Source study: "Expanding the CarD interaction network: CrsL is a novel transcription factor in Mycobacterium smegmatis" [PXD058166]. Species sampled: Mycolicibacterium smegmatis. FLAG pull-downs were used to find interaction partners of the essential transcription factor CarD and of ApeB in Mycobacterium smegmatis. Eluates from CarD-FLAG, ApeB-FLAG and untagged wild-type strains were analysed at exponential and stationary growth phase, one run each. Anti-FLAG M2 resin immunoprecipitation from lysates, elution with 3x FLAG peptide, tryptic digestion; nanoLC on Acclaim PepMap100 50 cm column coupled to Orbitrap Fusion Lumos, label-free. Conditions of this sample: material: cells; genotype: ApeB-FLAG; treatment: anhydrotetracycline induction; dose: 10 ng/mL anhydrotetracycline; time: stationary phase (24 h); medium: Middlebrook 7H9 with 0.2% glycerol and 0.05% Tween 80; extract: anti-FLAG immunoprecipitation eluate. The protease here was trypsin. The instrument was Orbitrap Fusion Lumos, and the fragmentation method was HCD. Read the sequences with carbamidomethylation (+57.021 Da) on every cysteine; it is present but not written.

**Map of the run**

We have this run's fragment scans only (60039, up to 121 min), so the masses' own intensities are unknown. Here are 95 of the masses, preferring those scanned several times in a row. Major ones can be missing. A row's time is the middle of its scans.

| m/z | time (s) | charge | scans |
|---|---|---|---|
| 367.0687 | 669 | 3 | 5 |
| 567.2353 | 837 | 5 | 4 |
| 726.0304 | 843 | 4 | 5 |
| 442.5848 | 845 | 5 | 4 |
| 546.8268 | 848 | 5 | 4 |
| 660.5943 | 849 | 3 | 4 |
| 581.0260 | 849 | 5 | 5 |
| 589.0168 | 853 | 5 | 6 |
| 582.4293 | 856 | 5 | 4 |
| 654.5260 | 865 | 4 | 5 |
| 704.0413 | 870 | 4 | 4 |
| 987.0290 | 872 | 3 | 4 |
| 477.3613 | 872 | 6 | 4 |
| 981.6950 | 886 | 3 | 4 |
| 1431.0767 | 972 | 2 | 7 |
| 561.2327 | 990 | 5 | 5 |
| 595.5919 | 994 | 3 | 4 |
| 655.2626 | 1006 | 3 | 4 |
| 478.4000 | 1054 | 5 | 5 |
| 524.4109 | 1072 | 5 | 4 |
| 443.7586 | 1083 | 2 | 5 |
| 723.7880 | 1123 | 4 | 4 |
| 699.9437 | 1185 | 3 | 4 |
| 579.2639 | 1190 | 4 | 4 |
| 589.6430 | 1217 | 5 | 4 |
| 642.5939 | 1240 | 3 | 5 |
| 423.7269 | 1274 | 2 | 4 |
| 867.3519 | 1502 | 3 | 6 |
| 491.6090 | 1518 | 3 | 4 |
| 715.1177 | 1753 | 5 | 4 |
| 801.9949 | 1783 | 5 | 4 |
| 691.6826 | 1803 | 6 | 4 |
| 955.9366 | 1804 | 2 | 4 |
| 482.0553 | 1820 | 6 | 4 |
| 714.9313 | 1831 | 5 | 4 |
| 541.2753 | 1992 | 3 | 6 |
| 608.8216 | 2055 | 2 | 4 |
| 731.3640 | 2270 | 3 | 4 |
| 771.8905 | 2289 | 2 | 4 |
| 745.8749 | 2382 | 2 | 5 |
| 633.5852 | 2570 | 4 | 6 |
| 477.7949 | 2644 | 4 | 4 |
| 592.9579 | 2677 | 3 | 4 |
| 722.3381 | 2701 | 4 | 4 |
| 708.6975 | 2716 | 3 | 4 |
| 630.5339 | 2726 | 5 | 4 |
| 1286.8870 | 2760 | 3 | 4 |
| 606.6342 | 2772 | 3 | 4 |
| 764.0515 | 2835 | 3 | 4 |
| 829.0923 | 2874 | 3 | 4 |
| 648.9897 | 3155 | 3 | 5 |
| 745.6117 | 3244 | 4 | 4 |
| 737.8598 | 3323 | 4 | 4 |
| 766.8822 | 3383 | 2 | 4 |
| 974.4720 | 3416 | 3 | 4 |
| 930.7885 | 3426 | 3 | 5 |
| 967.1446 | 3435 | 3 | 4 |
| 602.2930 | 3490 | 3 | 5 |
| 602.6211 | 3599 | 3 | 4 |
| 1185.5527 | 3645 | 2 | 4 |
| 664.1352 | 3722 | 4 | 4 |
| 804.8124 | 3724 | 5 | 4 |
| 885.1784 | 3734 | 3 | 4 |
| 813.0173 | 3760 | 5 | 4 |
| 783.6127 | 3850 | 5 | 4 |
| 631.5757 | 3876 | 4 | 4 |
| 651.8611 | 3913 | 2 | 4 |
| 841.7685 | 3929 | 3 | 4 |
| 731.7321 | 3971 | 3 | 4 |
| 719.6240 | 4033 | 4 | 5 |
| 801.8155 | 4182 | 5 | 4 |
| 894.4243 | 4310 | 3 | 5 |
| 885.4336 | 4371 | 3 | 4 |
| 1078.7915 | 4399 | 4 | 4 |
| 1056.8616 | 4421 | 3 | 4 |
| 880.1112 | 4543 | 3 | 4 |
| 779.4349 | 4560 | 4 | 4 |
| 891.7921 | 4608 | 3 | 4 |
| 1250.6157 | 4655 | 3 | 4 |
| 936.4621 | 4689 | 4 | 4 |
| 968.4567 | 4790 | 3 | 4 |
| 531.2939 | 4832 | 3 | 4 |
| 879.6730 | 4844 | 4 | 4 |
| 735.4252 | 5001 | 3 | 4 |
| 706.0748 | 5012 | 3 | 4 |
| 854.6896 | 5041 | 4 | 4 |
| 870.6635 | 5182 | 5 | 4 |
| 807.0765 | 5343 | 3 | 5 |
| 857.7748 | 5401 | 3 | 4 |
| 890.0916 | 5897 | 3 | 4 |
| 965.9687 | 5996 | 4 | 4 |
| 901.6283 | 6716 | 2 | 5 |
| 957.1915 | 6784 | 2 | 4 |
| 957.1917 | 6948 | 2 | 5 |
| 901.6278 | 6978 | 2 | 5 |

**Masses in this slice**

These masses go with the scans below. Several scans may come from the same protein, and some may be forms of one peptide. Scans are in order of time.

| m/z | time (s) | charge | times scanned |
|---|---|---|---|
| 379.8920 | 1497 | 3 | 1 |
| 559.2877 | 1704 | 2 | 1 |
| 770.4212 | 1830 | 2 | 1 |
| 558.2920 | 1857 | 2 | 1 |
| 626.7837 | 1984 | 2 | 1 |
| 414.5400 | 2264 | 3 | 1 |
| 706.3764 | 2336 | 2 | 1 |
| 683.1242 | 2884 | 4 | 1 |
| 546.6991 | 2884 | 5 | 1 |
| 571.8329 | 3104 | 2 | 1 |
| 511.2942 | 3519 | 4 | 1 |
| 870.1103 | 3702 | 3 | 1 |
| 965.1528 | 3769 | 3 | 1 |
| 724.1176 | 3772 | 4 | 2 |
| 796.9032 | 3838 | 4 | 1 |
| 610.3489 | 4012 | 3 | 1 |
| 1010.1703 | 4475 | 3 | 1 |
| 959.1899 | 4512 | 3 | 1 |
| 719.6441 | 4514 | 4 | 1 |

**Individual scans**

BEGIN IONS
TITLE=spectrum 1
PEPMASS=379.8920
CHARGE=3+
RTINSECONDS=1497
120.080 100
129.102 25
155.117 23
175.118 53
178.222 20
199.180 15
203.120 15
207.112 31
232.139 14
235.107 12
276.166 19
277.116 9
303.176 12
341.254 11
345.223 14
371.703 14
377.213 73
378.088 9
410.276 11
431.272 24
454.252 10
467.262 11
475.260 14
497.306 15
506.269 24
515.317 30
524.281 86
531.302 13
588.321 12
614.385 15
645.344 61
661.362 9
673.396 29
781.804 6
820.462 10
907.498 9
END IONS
Shortlist:
- KLVSSVFTTR, secure, 99%
Fragment assignments:
175.118  y1 +R
276.166  y2 +T
377.213  y3 +T
524.281  y4 +F
341.254  b3 +KLV
515.317  b5 +SS
614.385  b6 +V
506.269  y4-H2O
303.176  y5-H2O²⁺
410.276  b4-H2O
497.306  b5-H2O
120.080  imm F

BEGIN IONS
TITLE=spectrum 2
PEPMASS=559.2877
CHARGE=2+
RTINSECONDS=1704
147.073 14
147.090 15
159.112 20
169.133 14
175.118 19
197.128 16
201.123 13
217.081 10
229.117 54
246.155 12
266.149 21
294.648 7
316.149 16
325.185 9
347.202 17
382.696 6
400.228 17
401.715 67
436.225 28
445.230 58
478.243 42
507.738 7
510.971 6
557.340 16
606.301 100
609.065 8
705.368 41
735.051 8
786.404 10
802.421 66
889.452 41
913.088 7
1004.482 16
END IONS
Shortlist:
- LDSPVQMTAR, secure, 99%
Fragment assignments:
175.118  y1 +R
246.155  y2 +A
347.202  y3 +T
478.243  y4 +M
606.301  y5 +Q
705.368  y6 +V
802.421  y7 +P
401.715  y7²⁺
889.452  y8 +S
445.230  y8²⁺
1004.482  y9 +D
229.117  b2 +LD
316.149  b3 +S
294.648  y5-H2O²⁺
436.225  y8-H2O²⁺
201.123  a2
169.133  int PV-CO
197.128  int PV
325.185  int PVQ

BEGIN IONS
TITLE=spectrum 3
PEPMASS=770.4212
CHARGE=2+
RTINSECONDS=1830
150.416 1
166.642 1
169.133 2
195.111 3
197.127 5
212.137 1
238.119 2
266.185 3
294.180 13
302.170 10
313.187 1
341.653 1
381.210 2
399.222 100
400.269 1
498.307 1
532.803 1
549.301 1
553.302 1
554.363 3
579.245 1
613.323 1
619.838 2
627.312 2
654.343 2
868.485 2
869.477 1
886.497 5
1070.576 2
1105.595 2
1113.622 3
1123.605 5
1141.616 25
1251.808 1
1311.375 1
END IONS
Shortlist:
- KLGAALSTGSPSAPPVS, probable, 90%
Fragment assignments:
302.170  y3 +PVS
399.222  y4 +P
654.343  y7 +PSA
554.363  b6
886.497  b10
1070.576  b12 +PS
1141.616  b13 +A
619.838  b14²⁺ +P
381.210  y4-H2O
868.485  b10-H2O
1123.605  b13-H2O
1113.622  a13
169.133  int PV-CO
195.111  int PP
197.127  int PV
294.180  int PPV
313.187  int LGAA
549.301  int PSAPPV

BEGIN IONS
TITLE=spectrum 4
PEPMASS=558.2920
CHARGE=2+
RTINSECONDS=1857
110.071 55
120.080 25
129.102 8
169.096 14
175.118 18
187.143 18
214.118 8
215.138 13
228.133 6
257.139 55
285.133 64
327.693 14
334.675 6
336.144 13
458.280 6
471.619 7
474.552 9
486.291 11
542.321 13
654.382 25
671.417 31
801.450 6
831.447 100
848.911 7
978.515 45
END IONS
Shortlist:
- HFCLGAALAR, probable, 90%
Fragment assignments:
175.118  y1 +R
671.417  y7
831.447  y8 +C
978.515  y9 +F
285.133  b2 +HF
257.139  a2
110.071  imm H
120.080  imm F

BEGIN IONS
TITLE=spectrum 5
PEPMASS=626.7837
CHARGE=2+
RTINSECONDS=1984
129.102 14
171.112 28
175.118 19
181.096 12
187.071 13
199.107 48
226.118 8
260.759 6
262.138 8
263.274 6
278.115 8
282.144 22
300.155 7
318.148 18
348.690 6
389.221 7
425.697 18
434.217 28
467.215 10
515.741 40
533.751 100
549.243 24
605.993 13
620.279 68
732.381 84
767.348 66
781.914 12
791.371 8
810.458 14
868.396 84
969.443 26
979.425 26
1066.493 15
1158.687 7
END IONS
Shortlist:
- ADPTTFADQMR, secure, 99%
Fragment assignments:
175.118  y1 +R
434.217  y3 +QM
549.243  y4 +D
620.279  y5 +A
767.348  y6 +F
868.396  y7 +T
969.443  y8 +T
1066.493  y9 +P
533.751  y9²⁺
187.071  b2 +AD
425.697  y7-H2O²⁺
171.112  int PT-CO
181.096  int PT-H2O
199.107  int PT
282.144  int PTT-H2O
300.155  int PTT

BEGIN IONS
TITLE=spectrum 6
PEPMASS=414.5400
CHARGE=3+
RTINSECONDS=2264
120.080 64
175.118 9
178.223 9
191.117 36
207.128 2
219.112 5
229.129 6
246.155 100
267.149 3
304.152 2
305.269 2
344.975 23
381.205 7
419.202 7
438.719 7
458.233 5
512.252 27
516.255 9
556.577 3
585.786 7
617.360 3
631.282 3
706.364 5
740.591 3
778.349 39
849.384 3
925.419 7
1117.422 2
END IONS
Shortlist:
- AFFDRFPDAR, secure, 99%
Fragment assignments:
175.118  y1 +R
246.155  y2 +A
458.233  y4 +PD
381.205  y6²⁺ +RF
438.719  y7²⁺ +D
512.252  y8²⁺ +F
585.786  y9²⁺ +F
219.112  b2 +AF
229.129  y2-NH3
191.117  a2
419.202  int FDR
516.255  int DRFP
120.080  imm F

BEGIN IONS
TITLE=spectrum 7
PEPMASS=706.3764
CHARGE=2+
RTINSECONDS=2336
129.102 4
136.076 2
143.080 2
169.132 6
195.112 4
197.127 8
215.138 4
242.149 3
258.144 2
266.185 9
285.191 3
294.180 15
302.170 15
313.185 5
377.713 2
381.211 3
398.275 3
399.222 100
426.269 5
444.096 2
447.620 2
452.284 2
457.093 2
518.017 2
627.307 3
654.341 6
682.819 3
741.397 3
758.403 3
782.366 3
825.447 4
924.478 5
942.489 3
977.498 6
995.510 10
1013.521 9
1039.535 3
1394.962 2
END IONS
Relative to scan 3, the neutral mass is about 128.09 Da lighter. The peaks in common include that scan's y3, y4 and y7. Moved by the same mass: that scan's b6 to 426.269 (b5 here), b10 to 758.403 (b9 here), b12 to 942.489 (b11 here), b13 to 1013.521 (b12 here).
Shortlist:
- LGAALSTGSPSAPPVS, probable, 90%
Fragment assignments:
302.170  y3 +PVS
399.222  y4 +P
654.341  y7 +PSA
242.149  b3 +LGA
313.185  b4 +A
426.269  b5 +L
758.403  b9
942.489  b11 +PS
1013.521  b12 +A
381.211  y4-H2O
924.478  b11-H2O
995.510  b12-H2O
285.191  a4
398.275  a5
143.080  int AA
169.132  int PV-CO
195.112  int PP
197.127  int PV
294.180  int PPV

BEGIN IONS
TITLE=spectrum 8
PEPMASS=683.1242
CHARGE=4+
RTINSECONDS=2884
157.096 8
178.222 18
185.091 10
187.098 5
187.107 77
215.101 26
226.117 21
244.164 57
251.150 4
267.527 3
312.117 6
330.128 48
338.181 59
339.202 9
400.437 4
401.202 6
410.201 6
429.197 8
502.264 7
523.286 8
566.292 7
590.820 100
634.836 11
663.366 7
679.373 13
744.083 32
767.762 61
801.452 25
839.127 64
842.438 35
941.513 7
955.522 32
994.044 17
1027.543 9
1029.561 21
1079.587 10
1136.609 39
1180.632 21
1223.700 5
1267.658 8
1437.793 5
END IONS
Shortlist:
- DVDVAGTAVGRGELVVLHIAGANRDPK, uncertain, 60%
Fragment assignments:
244.164  y2 +PK
941.513  y9
744.083  y22³⁺
767.762  y23³⁺ +A
839.127  y25³⁺ +DV
215.101  b2 +DV
330.128  b3 +D
429.197  b4 +V
312.117  b3-H2O
187.107  a2
401.202  a4
157.096  int VG
251.150  int LH

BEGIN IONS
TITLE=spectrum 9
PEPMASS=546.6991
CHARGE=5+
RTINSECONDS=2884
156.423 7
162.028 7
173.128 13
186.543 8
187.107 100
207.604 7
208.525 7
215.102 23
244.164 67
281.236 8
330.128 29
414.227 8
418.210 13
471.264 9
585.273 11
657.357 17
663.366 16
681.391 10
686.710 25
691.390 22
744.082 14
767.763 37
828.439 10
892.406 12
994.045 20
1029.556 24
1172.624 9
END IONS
Shortlist:
- DVDVAGTAVGRGELVVLHIAGANRDPK, probable, 90%
Fragment assignments:
244.164  y2 +PK
828.439  y8
471.264  y9²⁺ +I
691.390  y20³⁺
744.082  y22³⁺ +GT
767.763  y23³⁺ +A
215.102  b2 +DV
330.128  b3 +D
187.107  a2

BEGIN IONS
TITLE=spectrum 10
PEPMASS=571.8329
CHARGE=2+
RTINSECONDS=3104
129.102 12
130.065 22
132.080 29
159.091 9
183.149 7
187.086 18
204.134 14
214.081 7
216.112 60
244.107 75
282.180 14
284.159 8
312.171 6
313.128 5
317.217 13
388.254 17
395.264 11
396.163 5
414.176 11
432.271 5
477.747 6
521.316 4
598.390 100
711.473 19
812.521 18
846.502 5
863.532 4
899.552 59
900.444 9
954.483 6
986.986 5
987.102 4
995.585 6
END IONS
Shortlist:
- GWSTLPIALGK, secure, 99%
Fragment assignments:
204.134  y2 +GK
317.217  y3 +L
388.254  y4 +A
598.390  y6 +PI
711.473  y7 +L
812.521  y8 +T
899.552  y9 +S
244.107  b2 +GW
129.102  y1-H2O
313.128  b3-H2O
414.176  b4-H2O
216.112  a2
282.180  int PIA
395.264  int LPIA
159.091  imm W

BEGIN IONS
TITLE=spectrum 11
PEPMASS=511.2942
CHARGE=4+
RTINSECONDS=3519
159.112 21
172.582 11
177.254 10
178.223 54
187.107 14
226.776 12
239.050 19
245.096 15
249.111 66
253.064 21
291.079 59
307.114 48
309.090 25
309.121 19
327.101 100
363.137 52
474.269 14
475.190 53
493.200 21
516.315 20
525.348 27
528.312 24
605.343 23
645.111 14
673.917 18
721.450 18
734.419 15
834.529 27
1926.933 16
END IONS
Shortlist:
- GRVVLLTFDHAVAFDLLR, uncertain, 60%
Fragment assignments:
516.315  y4
734.419  y6 +AF
525.348  b5
605.343  b11²⁺

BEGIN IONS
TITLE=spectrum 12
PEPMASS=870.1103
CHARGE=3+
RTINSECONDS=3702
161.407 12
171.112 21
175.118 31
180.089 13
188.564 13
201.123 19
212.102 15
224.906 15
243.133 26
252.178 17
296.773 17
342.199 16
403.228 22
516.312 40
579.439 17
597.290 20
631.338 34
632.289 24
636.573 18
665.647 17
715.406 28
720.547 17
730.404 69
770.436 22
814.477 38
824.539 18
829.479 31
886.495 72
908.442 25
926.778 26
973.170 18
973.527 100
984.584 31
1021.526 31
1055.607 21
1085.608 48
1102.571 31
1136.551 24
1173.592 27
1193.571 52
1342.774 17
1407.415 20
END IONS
Shortlist:
- VEQTAHELLDGLEAESGVVDIVER, secure, 99%
Fragment assignments:
175.118  y1 +R
403.228  y3 +VE
516.312  y4 +I
631.338  y5 +D
730.404  y6 +V
829.479  y7 +V
886.495  y8 +G
973.527  y9 +S
1102.571  y10 +E
908.442  b8
1021.526  b9 +L
1136.551  b10 +D
1193.571  b11 +G
597.290  b11²⁺
201.123  a2
171.112  int GL
243.133  int EL
342.199  int LLD

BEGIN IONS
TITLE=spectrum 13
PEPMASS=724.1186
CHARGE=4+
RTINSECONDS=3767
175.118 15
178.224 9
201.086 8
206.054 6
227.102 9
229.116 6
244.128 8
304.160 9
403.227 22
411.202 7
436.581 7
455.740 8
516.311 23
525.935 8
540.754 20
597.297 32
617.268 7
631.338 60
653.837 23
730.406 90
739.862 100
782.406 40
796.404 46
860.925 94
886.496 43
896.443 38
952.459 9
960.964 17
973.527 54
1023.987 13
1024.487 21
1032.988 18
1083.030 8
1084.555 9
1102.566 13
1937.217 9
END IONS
Against scan 12, the neutral mass is about 285.14 Da heavier. Shared peaks include that scan's y1, y3, y4, y5, y6, y8, y9 and y10. Shifted by that mass, divided by the ion's charge: scan 12's b11²⁺ to 739.862 (b13²⁺ here).
Shortlist:
- ERVEQTAHELLDGLEAESGVVDIVER, secure, 99%
Fragment assignments:
175.118  y1 +R
304.160  y2 +E
403.227  y3 +V
516.311  y4 +I
631.338  y5 +D
730.406  y6 +V
886.496  y8 +GV
973.527  y9 +S
1102.566  y10 +E
540.754  b9²⁺
597.297  b10²⁺ +L
653.837  b11²⁺ +L
739.862  b13²⁺ +DG
796.404  b14²⁺ +L
860.925  b15²⁺ +E
896.443  b16²⁺ +A
960.964  b17²⁺ +E
1032.988  b19²⁺ +SG
1084.555  y10-H2O
952.459  b17-NH3²⁺
1023.987  b19-H2O²⁺
201.086  int EA
229.116  int VE
244.128  int SGV
1024.487  b19-H2O²⁺ iso1

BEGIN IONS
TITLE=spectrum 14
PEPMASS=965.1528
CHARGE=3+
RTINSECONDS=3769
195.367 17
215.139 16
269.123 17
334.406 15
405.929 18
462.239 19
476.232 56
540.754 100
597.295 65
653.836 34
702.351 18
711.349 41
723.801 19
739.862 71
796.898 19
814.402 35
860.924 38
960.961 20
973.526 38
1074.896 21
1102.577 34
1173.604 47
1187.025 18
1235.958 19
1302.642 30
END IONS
The same neutral mass as scan 13, at another charge and at about the same time. The peaks in common include scan 13's b9²⁺, b10²⁺, b11²⁺, b13²⁺, b15²⁺, b17²⁺, y9 and y10.
Shortlist:
- ERVEQTAHELLDGLEAESGVVDIVER, probable, 90%
Fragment assignments:
973.526  y9
1102.577  y10 +E
1173.604  y11 +A
1302.642  y12 +E
814.402  b7
476.232  b8²⁺ +H
540.754  b9²⁺ +E
597.295  b10²⁺ +L
653.836  b11²⁺ +L
711.349  b12²⁺ +D
739.862  b13²⁺ +G
860.924  b15²⁺ +LE
960.961  b17²⁺ +AE
269.123  b2-NH3
702.351  b12-H2O²⁺

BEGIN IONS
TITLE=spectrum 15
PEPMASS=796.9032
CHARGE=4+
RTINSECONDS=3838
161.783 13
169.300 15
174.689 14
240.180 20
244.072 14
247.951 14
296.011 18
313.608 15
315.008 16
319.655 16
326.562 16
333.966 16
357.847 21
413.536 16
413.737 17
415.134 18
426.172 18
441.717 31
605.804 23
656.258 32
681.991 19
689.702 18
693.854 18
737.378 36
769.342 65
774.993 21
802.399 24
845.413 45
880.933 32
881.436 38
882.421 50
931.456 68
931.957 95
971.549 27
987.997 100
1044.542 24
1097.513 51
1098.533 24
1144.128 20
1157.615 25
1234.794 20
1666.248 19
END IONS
Shortlist:
- RDPGDDLLSQIITASESGATGEPLTDRELK, probable, 90%
Fragment assignments:
971.549  y8
1157.615  y10 +GE
693.854  y13²⁺ +GAT
737.378  y14²⁺ +S
845.413  y16²⁺ +SE
880.933  y17²⁺ +A
931.456  y18²⁺ +T
987.997  y19²⁺ +I
1044.542  y20²⁺ +I
656.258  b6
769.342  b7 +L
882.421  b8 +L
441.717  b8²⁺
1097.513  b10 +SQ
605.804  b11²⁺ +I
881.436  y17²⁺ iso1
931.957  y18²⁺ iso1

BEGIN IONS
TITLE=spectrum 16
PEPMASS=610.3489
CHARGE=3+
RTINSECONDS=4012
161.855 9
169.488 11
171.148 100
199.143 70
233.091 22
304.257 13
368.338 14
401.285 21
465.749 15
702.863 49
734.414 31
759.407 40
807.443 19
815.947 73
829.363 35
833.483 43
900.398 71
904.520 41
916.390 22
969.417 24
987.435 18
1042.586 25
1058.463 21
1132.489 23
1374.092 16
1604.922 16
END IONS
Shortlist:
- VVLLTFDHAVAFDLLR, probable, 90%
Fragment assignments:
401.285  y3 +LLR
734.414  y6 +AFD
833.483  y7 +V
904.520  y8 +A
702.863  y12²⁺
759.407  y13²⁺ +L
815.947  y14²⁺ +L
199.143  b2 +VV
171.148  a2

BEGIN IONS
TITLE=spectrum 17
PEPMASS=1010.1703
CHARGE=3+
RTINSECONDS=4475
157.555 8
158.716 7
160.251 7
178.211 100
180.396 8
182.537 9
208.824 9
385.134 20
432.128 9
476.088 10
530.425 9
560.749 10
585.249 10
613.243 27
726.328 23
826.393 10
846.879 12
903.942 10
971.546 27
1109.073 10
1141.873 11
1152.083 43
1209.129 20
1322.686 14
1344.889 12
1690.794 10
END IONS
Against scan 15, this peptide measures about 156.09 Da lighter. Shared peaks include that scan's y8. Shifted by that mass: that scan's b7 to 613.243 (b6 here), b8 to 726.328 (b7 here).
Shortlist:
- DPGDDLLSQIITASESGATGEPLTDRELK, uncertain, 60%
Fragment assignments:
971.546  y8
1152.083  y22²⁺
1322.686  y25²⁺ +DLL
385.134  b4
613.243  b6 +DL
726.328  b7 +L
585.249  a6

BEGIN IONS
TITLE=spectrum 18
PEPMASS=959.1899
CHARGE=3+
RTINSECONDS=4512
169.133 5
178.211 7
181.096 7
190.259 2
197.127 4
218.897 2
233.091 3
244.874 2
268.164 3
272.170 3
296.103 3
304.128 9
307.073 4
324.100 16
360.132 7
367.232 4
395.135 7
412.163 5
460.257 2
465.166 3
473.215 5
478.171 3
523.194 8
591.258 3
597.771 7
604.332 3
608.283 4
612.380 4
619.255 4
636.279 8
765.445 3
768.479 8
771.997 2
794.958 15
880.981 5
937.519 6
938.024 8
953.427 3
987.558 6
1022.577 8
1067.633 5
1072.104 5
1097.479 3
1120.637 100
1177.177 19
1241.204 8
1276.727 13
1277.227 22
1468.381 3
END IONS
Shortlist:
- YCAQLPVAVIGDILGVPEPDRPNILR, probable, 90%
Fragment assignments:
612.380  y5
768.479  y6 +R
794.958  y14²⁺
880.981  y16²⁺ +GD
937.519  y17²⁺ +I
1022.577  y19²⁺ +AV
1072.104  y20²⁺ +V
1120.637  y21²⁺ +P
1177.177  y22²⁺ +L
1241.204  y23²⁺ +Q
1276.727  y24²⁺ +A
324.100  b2 +YC
395.135  b3 +A
523.194  b4 +Q
636.279  b5 +L
619.255  b5-NH3
296.103  a2
608.283  a5
169.133  int PV-CO
197.127  int PV
268.164  int PVA
360.132  int CAQ
367.232  int PVAV
473.215  int CAQL
938.024  y17²⁺ iso1
1277.227  y24²⁺ iso1

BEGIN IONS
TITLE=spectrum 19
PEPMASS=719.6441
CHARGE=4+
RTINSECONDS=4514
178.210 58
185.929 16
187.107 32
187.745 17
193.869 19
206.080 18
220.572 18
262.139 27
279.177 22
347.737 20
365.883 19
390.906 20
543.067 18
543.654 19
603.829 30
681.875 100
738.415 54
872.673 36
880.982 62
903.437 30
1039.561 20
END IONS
Shortlist:
- YCAQLPVAVIGDILGVPEPDRPNILR, uncertain, 60%
Fragment assignments:
603.829  y10²⁺
681.875  y12²⁺ +GV
738.415  y13²⁺ +L
880.982  y16²⁺ +GDI
903.437  b8

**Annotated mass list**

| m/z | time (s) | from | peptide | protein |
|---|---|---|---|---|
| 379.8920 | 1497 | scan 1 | KLVSSVFTTR | cyp140 |
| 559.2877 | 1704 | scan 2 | LDSPVQMTAR | cyp140 |
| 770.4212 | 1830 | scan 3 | KLGAALSTGSPSAPPVS | Conserved membrane protein (I7G8U4) |
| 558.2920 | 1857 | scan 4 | HFCLGAALAR | cyp140 |
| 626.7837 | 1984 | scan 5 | ADPTTFADQMR | cyp140 |
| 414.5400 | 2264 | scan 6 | AFFDRFPDAR | cyp140 |
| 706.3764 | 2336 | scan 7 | LGAALSTGSPSAPPVS | Conserved membrane protein (I7G8U4) |
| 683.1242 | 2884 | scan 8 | DVDVAGTAVGRGELVVLHIAGANRDPK (uncertain) | cyp140, if the peptide is right |
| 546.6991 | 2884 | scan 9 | DVDVAGTAVGRGELVVLHIAGANRDPK | cyp140 |
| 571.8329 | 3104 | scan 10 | GWSTLPIALGK | cyp140 |
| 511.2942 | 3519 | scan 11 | GRVVLLTFDHAVAFDLLR (uncertain) | cyp140, if the peptide is right |
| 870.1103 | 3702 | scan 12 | VEQTAHELLDGLEAESGVVDIVER | cyp140 |
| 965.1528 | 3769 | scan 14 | ERVEQTAHELLDGLEAESGVVDIVER | cyp140 |
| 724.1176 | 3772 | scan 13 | ERVEQTAHELLDGLEAESGVVDIVER | cyp140 |
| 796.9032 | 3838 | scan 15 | RDPGDDLLSQIITASESGATGEPLTDRELK | cyp140 |
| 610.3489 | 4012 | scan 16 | VVLLTFDHAVAFDLLR | cyp140 |
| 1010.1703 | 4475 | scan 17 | DPGDDLLSQIITASESGATGEPLTDRELK (uncertain) | cyp140, if the peptide is right |
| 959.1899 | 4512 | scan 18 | YCAQLPVAVIGDILGVPEPDRPNILR | cyp140 |
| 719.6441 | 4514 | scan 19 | YCAQLPVAVIGDILGVPEPDRPNILR (uncertain) | cyp140, if the peptide is right |

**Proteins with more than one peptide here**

- Scans 1, 2, 4, 5, 6, 9, 10, 12, 13, 14, 15, 16 and 18: 12 peptides of Steroid C26-monooxygenase (cyp140, I7G3R5). These scans cover residues 39-49, 59-74, 124-133, 140-191, 232-261, 313-322, 327-353, 379-388, 397-406 and 421-431 of its 438 residues. Scans 8, 11, 17 and 19 may belong here too.
- Scans 3 and 7: 2 peptides of Conserved membrane protein (MSMEI_3152, I7G8U4). These scans cover residues 189-205 of its 205 residues.